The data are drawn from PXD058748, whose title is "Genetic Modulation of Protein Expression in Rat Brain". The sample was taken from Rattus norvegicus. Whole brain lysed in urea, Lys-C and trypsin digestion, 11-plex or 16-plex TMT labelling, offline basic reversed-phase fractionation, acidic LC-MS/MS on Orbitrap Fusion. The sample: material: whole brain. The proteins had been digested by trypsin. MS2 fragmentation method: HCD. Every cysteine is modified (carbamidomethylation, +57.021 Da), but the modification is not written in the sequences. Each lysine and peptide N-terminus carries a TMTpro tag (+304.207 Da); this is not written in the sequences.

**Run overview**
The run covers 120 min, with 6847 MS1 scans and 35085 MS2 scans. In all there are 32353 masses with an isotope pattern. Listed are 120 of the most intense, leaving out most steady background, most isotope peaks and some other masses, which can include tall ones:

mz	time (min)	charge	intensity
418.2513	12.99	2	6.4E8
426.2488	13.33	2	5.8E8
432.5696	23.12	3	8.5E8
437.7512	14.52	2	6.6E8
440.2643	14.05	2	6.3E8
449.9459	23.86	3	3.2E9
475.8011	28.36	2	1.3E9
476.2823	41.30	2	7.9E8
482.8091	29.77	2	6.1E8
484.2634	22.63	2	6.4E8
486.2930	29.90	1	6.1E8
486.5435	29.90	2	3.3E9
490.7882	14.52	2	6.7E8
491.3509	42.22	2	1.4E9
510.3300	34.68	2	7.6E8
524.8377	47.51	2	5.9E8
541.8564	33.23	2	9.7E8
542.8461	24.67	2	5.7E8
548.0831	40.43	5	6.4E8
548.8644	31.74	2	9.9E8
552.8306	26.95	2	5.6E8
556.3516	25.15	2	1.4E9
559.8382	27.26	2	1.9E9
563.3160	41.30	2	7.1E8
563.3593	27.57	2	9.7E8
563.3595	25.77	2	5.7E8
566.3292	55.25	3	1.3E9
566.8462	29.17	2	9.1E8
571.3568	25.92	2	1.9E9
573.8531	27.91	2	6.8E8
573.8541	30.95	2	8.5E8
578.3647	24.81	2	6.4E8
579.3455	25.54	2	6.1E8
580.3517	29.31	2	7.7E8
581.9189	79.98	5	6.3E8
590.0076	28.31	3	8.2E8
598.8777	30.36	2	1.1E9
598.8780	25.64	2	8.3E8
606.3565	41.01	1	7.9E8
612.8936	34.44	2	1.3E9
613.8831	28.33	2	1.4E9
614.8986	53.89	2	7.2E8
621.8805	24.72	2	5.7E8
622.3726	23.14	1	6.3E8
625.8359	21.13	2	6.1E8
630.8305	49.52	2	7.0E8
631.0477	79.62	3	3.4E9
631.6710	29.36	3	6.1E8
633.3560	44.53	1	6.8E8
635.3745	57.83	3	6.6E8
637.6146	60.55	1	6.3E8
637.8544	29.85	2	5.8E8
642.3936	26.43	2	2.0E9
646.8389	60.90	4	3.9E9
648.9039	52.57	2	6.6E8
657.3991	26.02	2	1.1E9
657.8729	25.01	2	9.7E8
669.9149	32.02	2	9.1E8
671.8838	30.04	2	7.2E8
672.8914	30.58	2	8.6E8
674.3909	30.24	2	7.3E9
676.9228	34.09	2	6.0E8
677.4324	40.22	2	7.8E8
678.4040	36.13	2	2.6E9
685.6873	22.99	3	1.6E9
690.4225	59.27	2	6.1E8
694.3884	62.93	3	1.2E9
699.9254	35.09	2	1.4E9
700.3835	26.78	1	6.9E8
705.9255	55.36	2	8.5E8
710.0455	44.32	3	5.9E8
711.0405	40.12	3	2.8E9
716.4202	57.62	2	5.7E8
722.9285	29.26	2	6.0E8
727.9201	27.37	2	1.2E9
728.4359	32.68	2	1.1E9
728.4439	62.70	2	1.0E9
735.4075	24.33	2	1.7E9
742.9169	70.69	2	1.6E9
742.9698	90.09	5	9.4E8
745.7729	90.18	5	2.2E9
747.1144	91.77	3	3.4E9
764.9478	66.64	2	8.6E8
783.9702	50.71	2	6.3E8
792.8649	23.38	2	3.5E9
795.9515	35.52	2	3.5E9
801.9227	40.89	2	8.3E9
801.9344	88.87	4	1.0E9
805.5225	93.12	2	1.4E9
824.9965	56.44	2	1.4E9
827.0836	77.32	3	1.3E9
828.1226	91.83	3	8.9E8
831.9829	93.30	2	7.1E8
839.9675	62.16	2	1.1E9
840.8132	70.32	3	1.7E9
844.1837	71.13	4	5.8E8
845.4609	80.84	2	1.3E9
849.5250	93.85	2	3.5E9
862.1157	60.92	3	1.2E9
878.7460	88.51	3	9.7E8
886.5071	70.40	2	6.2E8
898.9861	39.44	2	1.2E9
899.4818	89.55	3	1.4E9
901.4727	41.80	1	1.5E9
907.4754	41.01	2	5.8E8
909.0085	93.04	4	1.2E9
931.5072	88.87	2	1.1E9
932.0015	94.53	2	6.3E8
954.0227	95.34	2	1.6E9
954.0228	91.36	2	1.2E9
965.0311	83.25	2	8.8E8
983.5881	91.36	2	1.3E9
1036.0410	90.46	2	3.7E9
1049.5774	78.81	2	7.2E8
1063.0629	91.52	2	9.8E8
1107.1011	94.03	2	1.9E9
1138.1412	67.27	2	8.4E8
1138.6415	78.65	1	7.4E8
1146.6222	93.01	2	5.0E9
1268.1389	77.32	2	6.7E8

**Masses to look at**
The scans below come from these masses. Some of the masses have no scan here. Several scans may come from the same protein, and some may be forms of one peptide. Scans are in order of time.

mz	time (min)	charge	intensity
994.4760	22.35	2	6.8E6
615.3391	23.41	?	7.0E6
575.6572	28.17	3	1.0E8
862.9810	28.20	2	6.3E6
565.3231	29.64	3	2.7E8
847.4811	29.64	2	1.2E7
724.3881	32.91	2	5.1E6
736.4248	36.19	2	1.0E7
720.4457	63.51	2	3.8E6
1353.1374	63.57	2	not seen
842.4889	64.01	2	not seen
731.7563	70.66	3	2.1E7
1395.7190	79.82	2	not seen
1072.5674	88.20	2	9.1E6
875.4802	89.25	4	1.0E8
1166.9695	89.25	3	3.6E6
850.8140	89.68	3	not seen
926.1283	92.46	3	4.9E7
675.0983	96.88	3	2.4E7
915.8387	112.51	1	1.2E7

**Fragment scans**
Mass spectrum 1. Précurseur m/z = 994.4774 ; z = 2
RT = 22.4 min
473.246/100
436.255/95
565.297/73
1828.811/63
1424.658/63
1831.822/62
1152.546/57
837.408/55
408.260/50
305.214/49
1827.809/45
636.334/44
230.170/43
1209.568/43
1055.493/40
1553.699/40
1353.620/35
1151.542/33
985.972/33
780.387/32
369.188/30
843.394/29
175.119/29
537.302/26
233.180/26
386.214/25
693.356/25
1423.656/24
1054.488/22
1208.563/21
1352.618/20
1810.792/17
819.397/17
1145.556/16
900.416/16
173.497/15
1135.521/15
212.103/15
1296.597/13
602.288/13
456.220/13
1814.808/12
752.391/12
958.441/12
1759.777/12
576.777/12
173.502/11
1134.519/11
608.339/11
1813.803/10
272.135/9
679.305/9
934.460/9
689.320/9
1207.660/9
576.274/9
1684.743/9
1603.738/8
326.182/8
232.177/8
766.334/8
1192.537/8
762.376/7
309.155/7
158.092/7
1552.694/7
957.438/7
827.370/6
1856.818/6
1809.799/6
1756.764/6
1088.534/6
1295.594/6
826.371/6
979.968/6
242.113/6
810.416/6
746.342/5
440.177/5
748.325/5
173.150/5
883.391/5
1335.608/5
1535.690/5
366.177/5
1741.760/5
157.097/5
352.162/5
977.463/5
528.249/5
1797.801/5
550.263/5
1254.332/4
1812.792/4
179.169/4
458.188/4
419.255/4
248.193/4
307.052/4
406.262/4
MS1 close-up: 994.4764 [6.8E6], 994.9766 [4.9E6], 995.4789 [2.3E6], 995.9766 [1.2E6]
Annotation:
m/z 175.119: y1 +R
m/z 386.214: y3 +PN
m/z 473.246: y4 +S
m/z 602.288: y5 +E
m/z 689.320: y6 +S
m/z 746.342: y7 +G
m/z 843.394: y8 +P
m/z 900.416: y9 +G
m/z 957.438: y10 +G
m/z 1054.488: y11 +P
m/z 1151.542: y12 +P
m/z 576.274: y12++
m/z 1208.563: y13 +G
m/z 1295.594: y14 +S
m/z 1352.618: y15 +G
m/z 1423.656: y16 +A
m/z 1552.694: y17 +E
m/z 436.255: b1 +M
m/z 565.297: b2 +E
m/z 636.334: b3 +A
m/z 693.356: b4 +G
m/z 780.387: b5 +S
m/z 837.408: b6 +G
m/z 934.460: b7 +P
m/z 1088.534: b9 +PG
m/z 1145.556: b10 +G
m/z 158.092: y1-NH3
m/z 272.135: y2-NH3
m/z 369.188: y3-NH3
m/z 456.220: y4-NH3
m/z 826.371: y8-NH3
m/z 883.391: y9-NH3
m/z 1134.519: y12-NH3
m/z 762.376: b5-H2O
m/z 819.397: b6-H2O
m/z 408.260: a1
m/z 537.302: a2
m/z 608.339: a3
m/z 752.391: a5
m/z 212.103: int PN
m/z 242.113: int SGP
m/z 309.155: int GPPG
m/z 366.177: int PGGPG
m/z 458.188: int PGSES
m/z 305.214: whole tag
m/z 576.777: y12++ M+1
m/z 1135.521: y12-NH3 M+1
Best match: MEAGSGPPGGPGSESPNR, probability 0.99
Protein: IQ motif and Sec7 domain ArfGEF 2 (Iqsec2, A0A8I6GKX8)

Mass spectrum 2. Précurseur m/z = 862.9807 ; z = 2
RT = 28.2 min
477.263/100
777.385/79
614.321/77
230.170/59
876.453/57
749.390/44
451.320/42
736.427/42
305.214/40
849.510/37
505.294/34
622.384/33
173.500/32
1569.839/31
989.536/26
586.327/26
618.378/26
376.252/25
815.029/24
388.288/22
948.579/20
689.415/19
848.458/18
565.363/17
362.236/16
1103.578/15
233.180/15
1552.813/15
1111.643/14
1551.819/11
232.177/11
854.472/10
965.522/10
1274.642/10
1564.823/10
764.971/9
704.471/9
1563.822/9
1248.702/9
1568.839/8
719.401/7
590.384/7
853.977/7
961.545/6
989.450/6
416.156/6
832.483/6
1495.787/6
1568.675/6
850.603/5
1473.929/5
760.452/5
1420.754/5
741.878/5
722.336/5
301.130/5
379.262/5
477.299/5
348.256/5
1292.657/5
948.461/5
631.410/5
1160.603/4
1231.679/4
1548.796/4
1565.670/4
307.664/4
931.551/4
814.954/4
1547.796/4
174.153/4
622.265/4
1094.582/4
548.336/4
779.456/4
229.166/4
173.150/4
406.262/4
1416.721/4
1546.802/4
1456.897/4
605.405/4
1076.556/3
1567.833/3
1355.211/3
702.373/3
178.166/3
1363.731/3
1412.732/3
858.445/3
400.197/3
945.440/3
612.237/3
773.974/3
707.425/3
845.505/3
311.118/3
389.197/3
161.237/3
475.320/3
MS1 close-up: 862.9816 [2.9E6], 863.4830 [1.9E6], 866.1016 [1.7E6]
Annotation:
m/z 451.320: y1 +K
m/z 565.363: y2 +N
m/z 622.384: y3 +G
m/z 736.427: y4 +N
m/z 849.510: y5 +L
m/z 948.579: y6 +V
m/z 1111.643: y7 +Y
m/z 1248.702: y8 +H
m/z 1363.731: y9 +D
m/z 362.236: b1 +G
m/z 477.263: b2 +D
m/z 614.321: b3 +H
m/z 777.385: b4 +Y
m/z 876.453: b5 +V
m/z 989.536: b6 +L
m/z 1103.578: b7 +N
m/z 1160.603: b8 +G
m/z 1274.642: b9 +N
m/z 548.336: y2-NH3
m/z 719.401: y4-NH3
m/z 832.483: y5-NH3
m/z 931.551: y6-NH3
m/z 1231.679: y8-NH3
m/z 858.445: b5-H2O
m/z 586.327: a3
m/z 749.390: a4
m/z 848.458: a5
m/z 961.545: a6
m/z 853.977: p-H2O++
m/z 854.472: p-NH3++
m/z 301.130: int HY
m/z 400.197: int HYV
m/z 416.156: int DHY
m/z 305.214: whole tag
Best match: GDHYVLNGNK, probability 0.99
Protein: Isovaleryl-CoA dehydrogenase, mitochondrial (Ivd, P12007)

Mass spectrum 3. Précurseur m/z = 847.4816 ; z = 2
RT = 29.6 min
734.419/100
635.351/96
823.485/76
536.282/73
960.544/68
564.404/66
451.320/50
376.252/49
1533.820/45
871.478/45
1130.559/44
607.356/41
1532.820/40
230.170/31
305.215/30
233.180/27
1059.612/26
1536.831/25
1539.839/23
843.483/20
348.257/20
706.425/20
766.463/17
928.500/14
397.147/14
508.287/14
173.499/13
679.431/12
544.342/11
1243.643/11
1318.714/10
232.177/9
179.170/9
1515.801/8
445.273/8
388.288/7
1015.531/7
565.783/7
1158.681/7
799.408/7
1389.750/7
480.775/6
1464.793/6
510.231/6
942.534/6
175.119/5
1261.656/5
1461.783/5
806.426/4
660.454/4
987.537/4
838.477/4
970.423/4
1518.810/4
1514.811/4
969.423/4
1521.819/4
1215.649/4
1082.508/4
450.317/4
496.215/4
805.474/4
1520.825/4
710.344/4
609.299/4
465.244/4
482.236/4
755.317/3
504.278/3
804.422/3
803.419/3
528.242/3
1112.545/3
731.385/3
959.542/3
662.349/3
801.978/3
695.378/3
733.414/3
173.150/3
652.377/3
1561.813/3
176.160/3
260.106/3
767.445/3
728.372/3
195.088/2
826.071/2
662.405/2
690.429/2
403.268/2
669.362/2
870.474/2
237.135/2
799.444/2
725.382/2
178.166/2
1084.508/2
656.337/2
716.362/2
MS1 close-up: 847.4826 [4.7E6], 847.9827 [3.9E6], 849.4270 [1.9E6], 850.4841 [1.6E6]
Annotation:
m/z 451.320: y1 +K
m/z 564.404: y2 +L
m/z 679.431: y3 +D
m/z 766.463: y4 +S
m/z 823.485: y5 +G
m/z 960.544: y6 +H
m/z 480.775: y6++
m/z 1059.612: y7 +V
m/z 1158.681: y8 +V
m/z 1318.714: y9 +C
m/z 376.252: b1 +A
m/z 536.282: b2 +C
m/z 635.351: b3 +V
m/z 734.419: b4 +V
m/z 871.478: b5 +H
m/z 928.500: b6 +G
m/z 1015.531: b7 +S
m/z 1130.559: b8 +D
m/z 565.783: b8++
m/z 1243.643: b9 +L
m/z 662.405: y3-NH3
m/z 805.474: y5-H2O
m/z 942.534: y6-H2O
m/z 1112.545: b8-H2O
m/z 348.257: a1
m/z 508.287: a2
m/z 607.356: a3
m/z 706.425: a4
m/z 843.483: a5
m/z 987.537: a7
m/z 1215.649: a9
m/z 838.477: p-H2O++
m/z 195.088: int HG
m/z 237.135: int VH
m/z 260.106: int CV
m/z 397.147: int HGSD
m/z 305.215: whole tag
Best match: ACVVHGSDLK, probability 0.99
Protein: Sodium/potassium-transporting ATPase subunit alpha-2 (Atp1a2, P06686) (or a close relative)

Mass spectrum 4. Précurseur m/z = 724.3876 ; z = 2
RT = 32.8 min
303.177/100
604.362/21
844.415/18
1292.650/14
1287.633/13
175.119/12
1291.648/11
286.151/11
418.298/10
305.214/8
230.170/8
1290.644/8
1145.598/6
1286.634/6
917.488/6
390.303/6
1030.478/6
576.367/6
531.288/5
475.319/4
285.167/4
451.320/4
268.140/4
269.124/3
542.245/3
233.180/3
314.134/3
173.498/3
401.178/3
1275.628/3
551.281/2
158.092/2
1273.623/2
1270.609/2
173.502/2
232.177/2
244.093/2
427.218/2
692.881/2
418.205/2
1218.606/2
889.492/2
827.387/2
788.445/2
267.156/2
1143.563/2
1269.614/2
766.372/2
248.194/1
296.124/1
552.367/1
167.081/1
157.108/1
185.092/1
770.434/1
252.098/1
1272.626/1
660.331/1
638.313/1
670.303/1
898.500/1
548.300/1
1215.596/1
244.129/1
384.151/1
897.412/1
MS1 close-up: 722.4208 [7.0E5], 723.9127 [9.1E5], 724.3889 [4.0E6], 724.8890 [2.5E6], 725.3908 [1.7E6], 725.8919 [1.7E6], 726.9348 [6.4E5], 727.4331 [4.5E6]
Annotation:
m/z 175.119: y1 +R
m/z 303.177: y2 +Q
m/z 418.205: y3 +D
m/z 531.288: y4 +I
m/z 660.331: y5 +E
m/z 844.415: y7 +PS
m/z 1030.478: y9 +GE
m/z 418.298: b1 +L
m/z 475.319: b2 +G
m/z 604.362: b3 +E
m/z 788.445: b5 +PS
m/z 917.488: b6 +E
m/z 1145.598: b8 +ID
m/z 157.108: y1-H2O
m/z 158.092: y1-NH3
m/z 285.167: y2-H2O
m/z 286.151: y2-NH3
m/z 401.178: y3-NH3
m/z 827.387: y7-NH3
m/z 770.434: b5-H2O
m/z 390.303: a1
m/z 576.367: a3
m/z 889.492: a6
m/z 167.081: int PS-H2O
m/z 185.092: int PS
m/z 244.093: int DQ
m/z 296.124: int EPS-H2O
m/z 314.134: int EPS
m/z 427.218: int PSEI
m/z 542.245: int PSEID
m/z 670.303: int PSEIDQ
m/z 305.214: whole tag
Best match: LGEPSEIDQR, probability 0.99
Protein: WASH complex subunit 4 (Washc4, A0ABK0LHS6)

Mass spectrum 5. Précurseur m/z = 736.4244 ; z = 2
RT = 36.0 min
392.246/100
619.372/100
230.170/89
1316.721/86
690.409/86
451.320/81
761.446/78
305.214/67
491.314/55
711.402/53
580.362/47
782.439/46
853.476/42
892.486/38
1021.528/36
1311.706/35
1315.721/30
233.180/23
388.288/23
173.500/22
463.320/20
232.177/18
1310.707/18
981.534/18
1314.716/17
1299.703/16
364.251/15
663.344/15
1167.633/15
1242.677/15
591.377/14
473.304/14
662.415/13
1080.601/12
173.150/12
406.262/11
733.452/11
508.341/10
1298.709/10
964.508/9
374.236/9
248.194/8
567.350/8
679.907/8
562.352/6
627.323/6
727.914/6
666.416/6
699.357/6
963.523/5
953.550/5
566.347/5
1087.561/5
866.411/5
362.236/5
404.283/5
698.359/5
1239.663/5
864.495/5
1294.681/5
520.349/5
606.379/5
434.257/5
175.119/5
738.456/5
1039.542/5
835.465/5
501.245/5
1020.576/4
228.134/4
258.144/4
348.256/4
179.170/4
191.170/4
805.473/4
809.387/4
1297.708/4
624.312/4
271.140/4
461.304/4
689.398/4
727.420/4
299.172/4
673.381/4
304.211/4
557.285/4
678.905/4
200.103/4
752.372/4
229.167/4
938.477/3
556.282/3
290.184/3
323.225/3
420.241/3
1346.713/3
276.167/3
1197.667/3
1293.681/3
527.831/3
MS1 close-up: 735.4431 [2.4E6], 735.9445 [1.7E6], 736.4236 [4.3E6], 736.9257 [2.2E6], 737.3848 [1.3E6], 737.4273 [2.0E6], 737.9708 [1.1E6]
Annotation:
m/z 451.320: y1 +K
m/z 580.362: y2 +E
m/z 711.402: y3 +M
m/z 782.439: y4 +A
m/z 853.476: y5 +A
m/z 981.534: y6 +Q
m/z 1080.601: y7 +V
m/z 392.246: b1 +S
m/z 491.314: b2 +V
m/z 619.372: b3 +Q
m/z 690.409: b4 +A
m/z 761.446: b5 +A
m/z 892.486: b6 +M
m/z 1021.528: b7 +E
m/z 562.352: y2-H2O
m/z 835.465: y5-H2O
m/z 963.523: y6-H2O
m/z 964.508: y6-NH3
m/z 473.304: b2-H2O
m/z 673.381: b4-NH3
m/z 364.251: a1
m/z 463.320: a2
m/z 591.377: a3
m/z 662.415: a4
m/z 733.452: a5
m/z 864.495: a6
m/z 727.420: p-H2O++
m/z 727.914: p-NH3++
m/z 200.103: int QA
m/z 228.134: int VQ
m/z 271.140: int QAA
m/z 299.172: int VQA
m/z 305.214: whole tag
Best match: SVQAAMEK, probability 0.99
Protein: Delta(3,5)-Delta(2,4)-dienoyl-CoA isomerase, mitochondrial (Ech1, Q62651)

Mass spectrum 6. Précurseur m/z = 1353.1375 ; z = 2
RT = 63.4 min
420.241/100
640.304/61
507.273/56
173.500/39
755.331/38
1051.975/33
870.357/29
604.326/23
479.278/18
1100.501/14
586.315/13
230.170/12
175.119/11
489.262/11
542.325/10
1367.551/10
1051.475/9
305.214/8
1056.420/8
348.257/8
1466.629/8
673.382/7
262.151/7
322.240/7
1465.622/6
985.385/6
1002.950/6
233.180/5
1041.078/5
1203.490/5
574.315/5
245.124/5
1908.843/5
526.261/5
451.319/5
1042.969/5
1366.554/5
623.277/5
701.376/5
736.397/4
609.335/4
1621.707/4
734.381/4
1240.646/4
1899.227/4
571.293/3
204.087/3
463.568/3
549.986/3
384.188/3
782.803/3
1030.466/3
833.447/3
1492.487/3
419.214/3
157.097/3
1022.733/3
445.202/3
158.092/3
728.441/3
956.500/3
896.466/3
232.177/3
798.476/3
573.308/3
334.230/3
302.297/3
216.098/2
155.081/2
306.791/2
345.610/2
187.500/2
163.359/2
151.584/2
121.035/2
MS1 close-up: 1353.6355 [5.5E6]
Annotation:
m/z 175.119: y1 +R
m/z 262.151: y2 +S
m/z 526.261: y4 +TY
m/z 640.304: y5 +N
m/z 755.331: y6 +D
m/z 870.357: y7 +D
m/z 985.385: y8 +D
m/z 1056.420: y9 +A
m/z 1203.490: y10 +F
m/z 1366.554: y11 +Y
m/z 1465.622: y12 +V
m/z 1621.707: y14 +GV
m/z 1002.950: y18++
m/z 1051.475: y19++ +P
m/z 420.241: b1 +D
m/z 507.273: b2 +S
m/z 604.326: b3 +P
m/z 701.376: b4 +P
m/z 956.500: b7 +PGT
m/z 1240.646: b10 +QGV
m/z 158.092: y1-NH3
m/z 245.124: y2-NH3
m/z 623.277: y5-NH3
m/z 1042.969: y19-NH3++
m/z 489.262: b2-H2O
m/z 586.315: b3-H2O
m/z 479.278: a2
m/z 673.382: a4
m/z 155.081: int PG
m/z 157.097: int GV
m/z 216.098: int NT
m/z 384.188: int PGTQ
m/z 305.214: whole tag
m/z 1466.629: y12 M+1
Best match: DSPPPGTQGVVYFADDDNTYSR, probability 0.99
Protein: Galactosylgalactosylxylosylprotein 3-beta-glucuronosyltransferase (B3gat3, F7FLQ5)

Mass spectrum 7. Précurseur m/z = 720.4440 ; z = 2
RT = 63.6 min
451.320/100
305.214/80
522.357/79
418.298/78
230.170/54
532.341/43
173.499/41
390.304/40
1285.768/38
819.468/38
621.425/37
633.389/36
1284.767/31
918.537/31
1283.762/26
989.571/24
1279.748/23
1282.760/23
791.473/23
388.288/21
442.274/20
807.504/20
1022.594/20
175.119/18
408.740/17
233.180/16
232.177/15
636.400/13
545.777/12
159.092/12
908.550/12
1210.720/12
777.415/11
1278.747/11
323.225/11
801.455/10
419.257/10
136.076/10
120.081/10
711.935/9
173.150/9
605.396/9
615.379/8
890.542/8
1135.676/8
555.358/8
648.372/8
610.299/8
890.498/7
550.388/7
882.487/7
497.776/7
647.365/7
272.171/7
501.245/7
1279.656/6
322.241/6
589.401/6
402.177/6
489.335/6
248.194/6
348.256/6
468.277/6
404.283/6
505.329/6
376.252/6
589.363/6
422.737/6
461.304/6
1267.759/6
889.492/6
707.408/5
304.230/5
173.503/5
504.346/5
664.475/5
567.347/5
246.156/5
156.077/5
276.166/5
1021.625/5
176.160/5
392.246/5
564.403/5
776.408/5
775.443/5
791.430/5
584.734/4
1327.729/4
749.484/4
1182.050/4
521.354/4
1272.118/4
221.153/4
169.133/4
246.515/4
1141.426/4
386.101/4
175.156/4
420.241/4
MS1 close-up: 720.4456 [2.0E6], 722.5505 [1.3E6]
Annotation:
m/z 451.320: y1 +K
m/z 522.357: y2 +A
m/z 621.425: y3 +V
m/z 807.504: y4 +W
m/z 908.550: y5 +T
m/z 1022.594: y6 +N
m/z 418.298: b1 +I
m/z 532.341: b2 +N
m/z 633.389: b3 +T
m/z 819.468: b4 +W
m/z 918.537: b5 +V
m/z 989.571: b6 +A
m/z 505.329: y2-NH3
m/z 890.542: y5-H2O
m/z 615.379: b3-H2O
m/z 801.455: b4-H2O
m/z 390.304: a1
m/z 504.346: a2
m/z 605.396: a3
m/z 791.473: a4
m/z 711.935: p-NH3++
m/z 402.177: int NTW
m/z 501.245: int NTWV
m/z 159.092: Imm-W
m/z 305.214: whole tag
Best match: INTWVAK, probability 0.99
Protein: Serpin B6 (Serpinb6a, A0ABK0LM84)

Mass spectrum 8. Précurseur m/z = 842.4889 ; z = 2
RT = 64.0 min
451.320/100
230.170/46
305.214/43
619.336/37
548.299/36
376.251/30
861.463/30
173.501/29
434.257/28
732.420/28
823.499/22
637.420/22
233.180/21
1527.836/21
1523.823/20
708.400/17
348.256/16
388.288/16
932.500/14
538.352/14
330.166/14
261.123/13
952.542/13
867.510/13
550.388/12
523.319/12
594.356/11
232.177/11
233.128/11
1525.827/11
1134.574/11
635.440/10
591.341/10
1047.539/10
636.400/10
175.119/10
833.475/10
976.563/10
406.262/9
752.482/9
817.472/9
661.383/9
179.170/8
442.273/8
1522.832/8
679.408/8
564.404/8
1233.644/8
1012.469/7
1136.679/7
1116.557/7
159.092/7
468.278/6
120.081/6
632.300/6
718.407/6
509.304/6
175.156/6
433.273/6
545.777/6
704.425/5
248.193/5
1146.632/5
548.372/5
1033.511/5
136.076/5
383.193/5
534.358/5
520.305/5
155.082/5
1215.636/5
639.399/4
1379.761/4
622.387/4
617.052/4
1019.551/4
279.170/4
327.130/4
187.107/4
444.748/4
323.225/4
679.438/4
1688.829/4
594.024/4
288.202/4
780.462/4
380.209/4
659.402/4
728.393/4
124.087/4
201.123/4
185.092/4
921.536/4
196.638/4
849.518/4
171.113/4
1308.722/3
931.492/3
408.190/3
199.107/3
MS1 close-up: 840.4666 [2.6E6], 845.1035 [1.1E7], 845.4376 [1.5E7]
Annotation:
m/z 451.320: y1 +K
m/z 538.352: y2 +S
m/z 639.399: y3 +T
m/z 752.482: y4 +L
m/z 867.510: y5 +D
m/z 434.257: y5++
m/z 1136.679: y8 +LGV
m/z 1308.722: y10 +GD
m/z 376.251: b1 +A
m/z 433.273: b2 +G
m/z 548.299: b3 +D
m/z 661.383: b4 +L
m/z 718.407: b5 +G
m/z 817.472: b6 +V
m/z 932.500: b7 +D
m/z 1146.632: b9 +LT
m/z 348.256: a1
m/z 520.305: a3
m/z 330.166: int DLT
m/z 305.214: whole tag
Best match: AGDLGVDLTSK, probability 0.99
Protein: Electron transfer flavoprotein subunit beta (Etfb, Q68FU3)

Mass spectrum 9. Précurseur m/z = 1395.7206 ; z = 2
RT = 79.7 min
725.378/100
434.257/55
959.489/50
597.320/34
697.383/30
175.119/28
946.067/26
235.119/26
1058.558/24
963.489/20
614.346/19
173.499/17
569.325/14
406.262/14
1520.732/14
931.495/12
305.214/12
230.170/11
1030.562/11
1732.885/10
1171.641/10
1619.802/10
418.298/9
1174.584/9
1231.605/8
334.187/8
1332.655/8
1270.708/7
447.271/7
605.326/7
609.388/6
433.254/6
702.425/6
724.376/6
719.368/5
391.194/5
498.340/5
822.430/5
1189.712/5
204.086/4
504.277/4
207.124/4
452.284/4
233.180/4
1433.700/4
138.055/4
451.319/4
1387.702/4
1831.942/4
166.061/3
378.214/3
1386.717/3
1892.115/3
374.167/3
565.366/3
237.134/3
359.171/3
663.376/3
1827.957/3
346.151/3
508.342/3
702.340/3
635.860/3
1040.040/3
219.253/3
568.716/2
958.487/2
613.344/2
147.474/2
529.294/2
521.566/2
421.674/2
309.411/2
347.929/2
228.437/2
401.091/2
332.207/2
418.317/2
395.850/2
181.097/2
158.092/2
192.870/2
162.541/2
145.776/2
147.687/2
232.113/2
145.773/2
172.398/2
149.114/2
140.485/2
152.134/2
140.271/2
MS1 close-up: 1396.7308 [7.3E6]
Annotation:
m/z 175.119: y1 +R
m/z 391.194: y3 +TD
m/z 504.277: y4 +L
m/z 605.326: y5 +T
m/z 719.368: y6 +N
m/z 963.489: y8 +PF
m/z 1174.584: y10 +PN
m/z 1231.605: y11 +G
m/z 1332.655: y12 +T
m/z 1433.700: y13 +T
m/z 1520.732: y14 +S
m/z 1619.802: y15 +V
m/z 1732.885: y16 +I
m/z 1831.942: y17 +V
m/z 434.257: b1 +E
m/z 597.320: b2 +Y
m/z 725.378: b3 +Q
m/z 822.430: b4 +P
m/z 959.489: b5 +H
m/z 1058.558: b6 +V
m/z 1171.641: b7 +I
m/z 1270.708: b8 +V
m/z 1827.957: b14
m/z 158.092: y1-NH3
m/z 374.167: y3-NH3
m/z 702.340: y6-NH3
m/z 406.262: a1
m/z 569.325: a2
m/z 697.383: a3
m/z 931.495: a5
m/z 1030.562: a6
m/z 1386.717: p-H2O++
m/z 207.124: int PH-CO
m/z 235.119: int PH
m/z 237.134: int HV
m/z 334.187: int PHV
m/z 359.171: int NPF
m/z 447.271: int PHVI
m/z 305.214: whole tag
Best match: EYQPHVIVSTTGPNPFNTLTDR, probability 0.99
Protein: Alpha-adducin (Add1, Q63028)

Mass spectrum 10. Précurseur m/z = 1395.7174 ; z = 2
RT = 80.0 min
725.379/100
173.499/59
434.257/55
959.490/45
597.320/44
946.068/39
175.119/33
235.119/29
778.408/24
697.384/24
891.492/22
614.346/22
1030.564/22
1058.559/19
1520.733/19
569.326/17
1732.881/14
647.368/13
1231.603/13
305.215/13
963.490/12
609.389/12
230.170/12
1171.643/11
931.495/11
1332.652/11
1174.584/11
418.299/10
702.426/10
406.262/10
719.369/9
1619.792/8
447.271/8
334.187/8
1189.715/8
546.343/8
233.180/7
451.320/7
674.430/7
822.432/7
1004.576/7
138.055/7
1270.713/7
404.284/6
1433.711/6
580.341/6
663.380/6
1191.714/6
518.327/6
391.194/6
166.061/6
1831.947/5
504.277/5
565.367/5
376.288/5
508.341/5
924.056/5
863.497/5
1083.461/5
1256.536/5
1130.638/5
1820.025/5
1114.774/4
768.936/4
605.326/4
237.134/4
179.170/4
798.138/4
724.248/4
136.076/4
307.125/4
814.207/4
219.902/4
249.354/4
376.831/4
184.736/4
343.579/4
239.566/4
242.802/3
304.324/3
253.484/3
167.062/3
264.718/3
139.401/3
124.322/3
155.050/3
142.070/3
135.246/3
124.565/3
The same precursor as scan 9 and at about the same time. Recurring here: that scan's y10, y11, y12, y13, y14, y15, y16 and y17.
Annotation:
m/z 175.119: y1 +R
m/z 391.194: y3 +TD
m/z 504.277: y4 +L
m/z 605.326: y5 +T
m/z 719.369: y6 +N
m/z 963.490: y8 +PF
m/z 1174.584: y10 +PN
m/z 1231.603: y11 +G
m/z 1332.652: y12 +T
m/z 1433.711: y13 +T
m/z 1520.733: y14 +S
m/z 1619.792: y15 +V
m/z 1732.881: y16 +I
m/z 1831.947: y17 +V
m/z 434.257: b1 +E
m/z 597.320: b2 +Y
m/z 725.379: b3 +Q
m/z 822.432: b4 +P
m/z 959.490: b5 +H
m/z 1058.559: b6 +V
m/z 1171.643: b7 +I
m/z 1270.713: b8 +V
m/z 406.262: a1
m/z 569.326: a2
m/z 697.384: a3
m/z 931.495: a5
m/z 1030.564: a6
m/z 235.119: int PH
m/z 237.134: int HV
m/z 334.187: int PHV
m/z 447.271: int PHVI
m/z 546.343: int PHVIV
m/z 136.076: Imm-Y
m/z 305.215: whole tag
Best match: EYQPHVIVSTTGPNPFNTLTDR, probability 0.99
Protein: Alpha-adducin (Add1, Q63028)

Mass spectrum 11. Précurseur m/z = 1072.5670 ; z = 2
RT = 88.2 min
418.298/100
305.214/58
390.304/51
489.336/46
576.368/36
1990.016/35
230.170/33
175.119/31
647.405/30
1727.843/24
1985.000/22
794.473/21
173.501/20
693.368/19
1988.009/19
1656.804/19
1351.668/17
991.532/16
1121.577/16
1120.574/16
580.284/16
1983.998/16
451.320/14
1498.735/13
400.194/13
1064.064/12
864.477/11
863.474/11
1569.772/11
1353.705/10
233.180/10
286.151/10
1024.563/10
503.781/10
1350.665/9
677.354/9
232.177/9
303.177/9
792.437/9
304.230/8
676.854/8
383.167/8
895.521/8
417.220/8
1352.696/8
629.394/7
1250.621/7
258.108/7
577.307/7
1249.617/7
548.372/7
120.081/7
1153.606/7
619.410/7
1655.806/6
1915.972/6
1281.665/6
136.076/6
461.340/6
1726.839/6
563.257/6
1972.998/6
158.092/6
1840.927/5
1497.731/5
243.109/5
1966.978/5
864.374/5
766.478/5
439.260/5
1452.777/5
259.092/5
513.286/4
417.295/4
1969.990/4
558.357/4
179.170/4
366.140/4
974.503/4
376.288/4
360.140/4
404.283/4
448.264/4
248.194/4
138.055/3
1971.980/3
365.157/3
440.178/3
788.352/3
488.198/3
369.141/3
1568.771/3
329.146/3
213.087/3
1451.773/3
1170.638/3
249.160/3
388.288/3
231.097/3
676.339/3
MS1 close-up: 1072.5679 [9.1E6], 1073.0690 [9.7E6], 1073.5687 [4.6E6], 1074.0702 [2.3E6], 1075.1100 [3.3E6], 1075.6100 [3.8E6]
Annotation:
m/z 175.119: y1 +R
m/z 303.177: y2 +Q
m/z 417.220: y3 +N
m/z 580.284: y4 +Y
m/z 693.368: y5 +L
m/z 792.437: y6 +V
m/z 863.474: y7 +A
m/z 991.532: y8 +Q
m/z 1120.574: y9 +E
m/z 1249.617: y10 +E
m/z 1350.665: y11 +T
m/z 1497.731: y12 +F
m/z 1568.771: y13 +A
m/z 1655.806: y14 +S
m/z 1726.839: y15 +A
m/z 418.298: b1 +L
m/z 489.336: b2 +A
m/z 576.368: b3 +S
m/z 647.405: b4 +A
m/z 794.473: b5 +F
m/z 895.521: b6 +T
m/z 1024.563: b7 +E
m/z 1153.606: b8 +E
m/z 1281.665: b9 +Q
m/z 1352.696: b10 +A
m/z 1451.773: b11 +V
m/z 158.092: y1-NH3
m/z 286.151: y2-NH3
m/z 400.194: y3-NH3
m/z 563.257: y4-NH3
m/z 676.339: y5-NH3
m/z 974.503: y8-NH3
m/z 558.357: b3-H2O
m/z 629.394: b4-H2O
m/z 390.304: a1
m/z 461.340: a2
m/z 548.372: a3
m/z 619.410: a4
m/z 766.478: a5
m/z 1064.064: p-NH3++
m/z 213.087: int TE-H2O
m/z 231.097: int TE
m/z 243.109: int NQ
m/z 258.108: int EQ
m/z 259.092: int EE
m/z 329.146: int EQA
m/z 360.140: int TEE
m/z 488.198: int TEEQ
m/z 120.081: Imm-F
m/z 136.076: Imm-Y
m/z 305.214: whole tag
m/z 864.477: y7 M+1
m/z 1121.577: y9 M+1
m/z 1250.621: y10 M+1
m/z 1353.705: b10 M+1
m/z 1452.777: b11 M+1
Best match: LASAFTEEQAVLYNQR, probability 0.99
Protein: Signal recognition particle subunit SRP68 (Srp68, A0A8I6G2B2)

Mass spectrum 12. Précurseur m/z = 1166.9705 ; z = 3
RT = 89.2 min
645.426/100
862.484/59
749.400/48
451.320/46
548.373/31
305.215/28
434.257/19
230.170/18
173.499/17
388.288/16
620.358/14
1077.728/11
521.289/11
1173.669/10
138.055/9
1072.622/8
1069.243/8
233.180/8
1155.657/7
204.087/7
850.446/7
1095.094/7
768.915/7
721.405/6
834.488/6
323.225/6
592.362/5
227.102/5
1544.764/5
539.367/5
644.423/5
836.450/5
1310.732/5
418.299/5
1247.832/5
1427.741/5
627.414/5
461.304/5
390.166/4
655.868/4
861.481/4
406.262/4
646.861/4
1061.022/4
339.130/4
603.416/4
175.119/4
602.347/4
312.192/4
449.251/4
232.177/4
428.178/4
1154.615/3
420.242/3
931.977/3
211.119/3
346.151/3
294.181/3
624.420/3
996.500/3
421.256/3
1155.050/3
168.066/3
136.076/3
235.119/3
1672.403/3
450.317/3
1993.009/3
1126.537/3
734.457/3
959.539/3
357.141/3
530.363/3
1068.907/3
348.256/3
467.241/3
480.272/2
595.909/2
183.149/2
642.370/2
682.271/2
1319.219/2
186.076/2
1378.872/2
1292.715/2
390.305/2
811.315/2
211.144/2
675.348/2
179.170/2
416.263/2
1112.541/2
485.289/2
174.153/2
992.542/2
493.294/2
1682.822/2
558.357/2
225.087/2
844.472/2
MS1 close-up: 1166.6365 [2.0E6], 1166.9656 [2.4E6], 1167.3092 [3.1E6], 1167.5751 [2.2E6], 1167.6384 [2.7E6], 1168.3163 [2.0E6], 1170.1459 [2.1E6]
Annotation:
m/z 451.320: y1 +K
m/z 548.373: y2 +P
m/z 645.426: y3 +P
m/z 1077.728: y4 +K
m/z 539.367: y4++
m/z 595.909: y5++ +I
m/z 1247.832: y6 +G
m/z 624.420: y6++
m/z 1378.872: y7 +M
m/z 1095.094: y13++
m/z 1319.219: y17++
m/z 434.257: b1 +E
m/z 521.289: b2 +S
m/z 620.358: b3 +V
m/z 749.400: b4 +E
m/z 862.484: b5 +L
m/z 959.539: b6 +P
m/z 1072.622: b7 +L
m/z 1173.669: b8 +T
m/z 1310.732: b9 +H
m/z 655.868: b9++
m/z 768.915: b11++ +PE
m/z 850.446: b12++ +Y
m/z 931.977: b13++ +Y
m/z 996.500: b14++ +E
m/z 1061.022: b15++ +E
m/z 1126.537: b16++ +M
m/z 1155.050: b17++ +G
m/z 1427.741: b19++ +IK
m/z 530.363: y2-H2O
m/z 627.414: y3-H2O
m/z 1154.615: y14-H2O++
m/z 602.347: b3-H2O
m/z 844.472: b5-H2O
m/z 1155.657: b8-H2O
m/z 1292.715: b9-H2O
m/z 646.861: b9-H2O++
m/z 406.262: a1
m/z 493.294: a2
m/z 592.362: a3
m/z 721.405: a4
m/z 834.488: a5
m/z 183.149: int LP-CO
m/z 211.144: int LP
m/z 227.102: int PE
m/z 235.119: int HP
m/z 294.181: int PLT-H2O
m/z 312.192: int PLT
m/z 390.166: int PEY
m/z 449.251: int PLTH
m/z 603.416: int GIK
m/z 675.348: int PLTHPE
m/z 682.271: int PEYYE
m/z 734.457: int MGIK
m/z 811.315: int PEYYEE
m/z 136.076: Imm-Y
m/z 305.215: whole tag
Best match: ESVELPLTHPEYYEEMGIKPPK, probability 0.99
Protein: 26S proteasome regulatory subunit 4 (Psmc1, P62193)

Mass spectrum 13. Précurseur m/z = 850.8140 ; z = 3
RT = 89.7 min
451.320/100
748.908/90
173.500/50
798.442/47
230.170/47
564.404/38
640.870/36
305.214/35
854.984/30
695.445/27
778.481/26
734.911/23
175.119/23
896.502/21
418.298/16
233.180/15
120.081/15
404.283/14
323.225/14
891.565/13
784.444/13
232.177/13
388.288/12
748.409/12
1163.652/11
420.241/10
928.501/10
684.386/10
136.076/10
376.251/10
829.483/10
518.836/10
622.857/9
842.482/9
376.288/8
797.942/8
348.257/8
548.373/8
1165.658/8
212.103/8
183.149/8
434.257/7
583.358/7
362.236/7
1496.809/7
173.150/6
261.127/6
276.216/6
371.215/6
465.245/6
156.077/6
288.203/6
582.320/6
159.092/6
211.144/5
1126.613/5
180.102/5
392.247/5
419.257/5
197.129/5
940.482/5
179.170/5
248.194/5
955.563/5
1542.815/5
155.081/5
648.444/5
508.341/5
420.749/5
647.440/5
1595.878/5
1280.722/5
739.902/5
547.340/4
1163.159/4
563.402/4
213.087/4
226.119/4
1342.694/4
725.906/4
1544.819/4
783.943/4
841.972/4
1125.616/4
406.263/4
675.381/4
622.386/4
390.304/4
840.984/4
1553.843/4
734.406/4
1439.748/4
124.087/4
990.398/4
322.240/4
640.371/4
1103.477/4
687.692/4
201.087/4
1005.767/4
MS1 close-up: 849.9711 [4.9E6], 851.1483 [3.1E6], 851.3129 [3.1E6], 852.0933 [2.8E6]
Annotation:
m/z 451.320: y1 +K
m/z 564.404: y2 +I
m/z 695.445: y3 +M
m/z 842.482: y4 +M(+15.99)
m/z 955.563: y5 +L
m/z 362.236: b1 +G
m/z 518.836: b4++ +KIE
m/z 583.358: b5++ +E
m/z 640.870: b6++ +D
m/z 684.386: b7++ +S
m/z 1496.809: b8 +E
m/z 748.908: b8++
m/z 1595.878: b9 +V
m/z 798.442: b9++
m/z 854.984: b10++ +L
m/z 928.501: b11++ +M(+15.99)
m/z 778.481: y4-CH4SO
m/z 891.565: y5-CH4SO
m/z 1165.658: y7-H2O
m/z 675.381: b7-H2O++
m/z 739.902: b8-H2O++
m/z 829.483: p-CH4SO+++
m/z 305.214: whole tag
Best match: GKIEEDSEVLM(+15.99)MIK, probability 0.99
Protein: Protein CutA (Cuta, Q6MGD0)

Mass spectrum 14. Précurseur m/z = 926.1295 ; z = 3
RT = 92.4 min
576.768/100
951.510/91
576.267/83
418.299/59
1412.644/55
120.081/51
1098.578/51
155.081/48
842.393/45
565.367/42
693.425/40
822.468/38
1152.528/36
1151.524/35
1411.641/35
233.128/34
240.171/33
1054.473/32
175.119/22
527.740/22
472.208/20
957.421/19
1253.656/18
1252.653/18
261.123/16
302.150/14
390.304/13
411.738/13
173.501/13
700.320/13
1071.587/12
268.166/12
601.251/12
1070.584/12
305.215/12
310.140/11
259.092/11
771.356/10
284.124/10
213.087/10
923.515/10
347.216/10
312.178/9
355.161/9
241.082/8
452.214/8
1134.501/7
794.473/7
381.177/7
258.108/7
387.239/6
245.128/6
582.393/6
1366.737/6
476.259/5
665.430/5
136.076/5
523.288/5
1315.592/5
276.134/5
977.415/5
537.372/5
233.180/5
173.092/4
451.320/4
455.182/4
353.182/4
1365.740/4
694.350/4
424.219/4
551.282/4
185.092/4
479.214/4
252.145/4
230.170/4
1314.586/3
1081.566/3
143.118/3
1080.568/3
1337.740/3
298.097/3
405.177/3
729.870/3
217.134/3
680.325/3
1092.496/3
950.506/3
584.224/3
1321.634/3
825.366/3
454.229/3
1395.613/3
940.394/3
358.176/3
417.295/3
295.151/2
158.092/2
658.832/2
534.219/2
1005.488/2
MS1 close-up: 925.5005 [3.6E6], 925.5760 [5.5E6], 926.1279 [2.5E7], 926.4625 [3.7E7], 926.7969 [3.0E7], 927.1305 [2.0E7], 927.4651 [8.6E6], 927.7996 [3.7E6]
Annotation:
m/z 175.119: y1 +R
m/z 312.178: y2 +H
m/z 472.208: y3 +C
m/z 601.251: y4 +E
m/z 700.320: y5 +V
m/z 771.356: y6 +A
m/z 842.393: y7 +A
m/z 957.421: y8 +D
m/z 479.214: y8++
m/z 1054.473: y9 +P
m/z 527.740: y9++
m/z 1151.524: y10 +P
m/z 576.267: y10++
m/z 1314.586: y11 +Y
m/z 1411.641: y12 +P
m/z 418.299: b1 +L
m/z 565.367: b2 +F
m/z 693.425: b3 +Q
m/z 822.468: b4 +E
m/z 951.510: b5 +E
m/z 1098.578: b6 +F
m/z 1252.653: b8 +PG
m/z 1365.740: b9 +I
m/z 158.092: y1-NH3
m/z 295.151: y2-NH3
m/z 455.182: y3-NH3
m/z 584.224: y4-NH3
m/z 825.366: y7-NH3
m/z 940.394: y8-NH3
m/z 1134.501: y10-NH3
m/z 1080.568: b6-H2O
m/z 390.304: a1
m/z 537.372: a2
m/z 665.430: a3
m/z 794.473: a4
m/z 923.515: a5
m/z 1070.584: a6
m/z 1337.740: a9
m/z 155.081: int PG
m/z 185.092: int PD-CO
m/z 213.087: int PD
m/z 217.134: int FP-CO
m/z 233.128: int PY-CO
m/z 241.082: int EE-H2O
m/z 245.128: int FP
m/z 258.108: int QE
m/z 259.092: int EE
m/z 261.123: int PY
m/z 268.166: int PGI
m/z 276.134: int FQ
m/z 284.124: int PDA
m/z 298.097: int CH
m/z 302.150: int FPG
m/z 310.140: int PPD
m/z 355.161: int PDAA
m/z 358.176: int PYP
m/z 381.177: int PPDA
m/z 405.177: int FQE
m/z 452.214: int PPDAA
m/z 454.229: int PDAAV
m/z 534.219: int FQEE
m/z 551.282: int PPDAAV
m/z 120.081: Imm-F
m/z 136.076: Imm-Y
m/z 305.215: whole tag
m/z 576.768: y10++ M+1
m/z 1071.587: a6 M+1
m/z 1081.566: b6-H2O M+1
m/z 1152.528: y10 M+1
m/z 1253.656: b8 M+1
m/z 1315.592: y11 M+1
m/z 1366.737: b9 M+1
m/z 1412.644: y12 M+1
Best match: LFQEEFPGIPYPPDAAVECHR, probability 0.99
Protein: Hemopexin (Hpx, P20059)

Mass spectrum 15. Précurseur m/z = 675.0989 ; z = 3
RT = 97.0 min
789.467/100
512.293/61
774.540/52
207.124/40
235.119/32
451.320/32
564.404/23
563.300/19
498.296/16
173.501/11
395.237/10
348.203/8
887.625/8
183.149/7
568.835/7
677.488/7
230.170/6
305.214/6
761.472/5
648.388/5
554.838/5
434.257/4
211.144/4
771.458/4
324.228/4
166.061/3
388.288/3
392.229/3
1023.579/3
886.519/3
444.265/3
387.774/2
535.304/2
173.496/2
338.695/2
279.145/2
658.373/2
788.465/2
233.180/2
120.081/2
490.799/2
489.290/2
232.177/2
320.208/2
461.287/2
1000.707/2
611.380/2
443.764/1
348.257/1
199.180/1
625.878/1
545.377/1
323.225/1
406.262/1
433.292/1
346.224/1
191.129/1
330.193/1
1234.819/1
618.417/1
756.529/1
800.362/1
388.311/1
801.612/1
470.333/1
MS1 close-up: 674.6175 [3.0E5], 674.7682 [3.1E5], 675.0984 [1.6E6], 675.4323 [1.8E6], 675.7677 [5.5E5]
Annotation:
m/z 451.320: y1 +K
m/z 564.404: y2 +L
m/z 677.488: y3 +L
m/z 774.540: y4 +P
m/z 387.774: y4++
m/z 887.625: y5 +L
m/z 1000.707: y6 +L
m/z 1234.819: y8 +PH
m/z 434.257: b1 +E
m/z 563.300: b2 +E
m/z 789.467: b4 +LL
m/z 886.519: b5 +P
m/z 1023.579: b6 +H
m/z 512.293: b6++
m/z 568.835: b7++ +L
m/z 756.529: y4-H2O
m/z 658.373: b3-H2O
m/z 771.458: b4-H2O
m/z 406.262: a1
m/z 535.304: a2
m/z 648.388: a3
m/z 761.472: a4
m/z 183.149: int LP-CO
m/z 207.124: int PH-CO
m/z 211.144: int LP
m/z 235.119: int PH
m/z 324.228: int LLP
m/z 348.203: int LPH
m/z 461.287: int LLPH
m/z 305.214: whole tag
Best match: EELLPHLLPLLK, probability 0.99
Protein: Transportin 2 (Tnpo2, D3ZER6)

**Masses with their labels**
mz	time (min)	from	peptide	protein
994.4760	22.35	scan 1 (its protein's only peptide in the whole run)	MEAGSGPPGGPGSESPNR	Iqsec2 (rests on one peptide)
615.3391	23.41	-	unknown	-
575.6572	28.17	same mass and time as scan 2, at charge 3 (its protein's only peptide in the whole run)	GDHYVLNGNK	Ivd (rests on one peptide)
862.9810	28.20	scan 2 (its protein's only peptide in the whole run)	GDHYVLNGNK	Ivd (rests on one peptide)
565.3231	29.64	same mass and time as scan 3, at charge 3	ACVVHGSDLK	Atp1a2 (or a close relative)
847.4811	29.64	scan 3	ACVVHGSDLK	Atp1a2 (or a close relative)
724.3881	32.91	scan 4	LGEPSEIDQR	Washc4
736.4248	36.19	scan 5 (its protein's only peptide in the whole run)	SVQAAMEK	Ech1 (rests on one peptide)
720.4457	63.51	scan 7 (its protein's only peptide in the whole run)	INTWVAK	Serpinb6a (rests on one peptide)
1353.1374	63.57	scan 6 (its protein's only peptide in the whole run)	DSPPPGTQGVVYFADDDNTYSR	B3gat3 (rests on one peptide)
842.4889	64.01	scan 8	AGDLGVDLTSK	Etfb
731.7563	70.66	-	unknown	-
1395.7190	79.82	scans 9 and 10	EYQPHVIVSTTGPNPFNTLTDR	Add1
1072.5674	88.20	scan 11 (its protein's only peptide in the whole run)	LASAFTEEQAVLYNQR	Srp68 (rests on one peptide)
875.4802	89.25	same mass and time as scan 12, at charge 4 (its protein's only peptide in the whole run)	ESVELPLTHPEYYEEMGIKPPK	Psmc1 (rests on one peptide)
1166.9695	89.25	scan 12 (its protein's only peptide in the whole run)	ESVELPLTHPEYYEEMGIKPPK	Psmc1 (rests on one peptide)
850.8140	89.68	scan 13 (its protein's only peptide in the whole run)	GKIEEDSEVLM(+15.99)MIK	Cuta (rests on one peptide)
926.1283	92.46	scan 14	LFQEEFPGIPYPPDAAVECHR	Hpx
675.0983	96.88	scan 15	EELLPHLLPLLK	Tnpo2
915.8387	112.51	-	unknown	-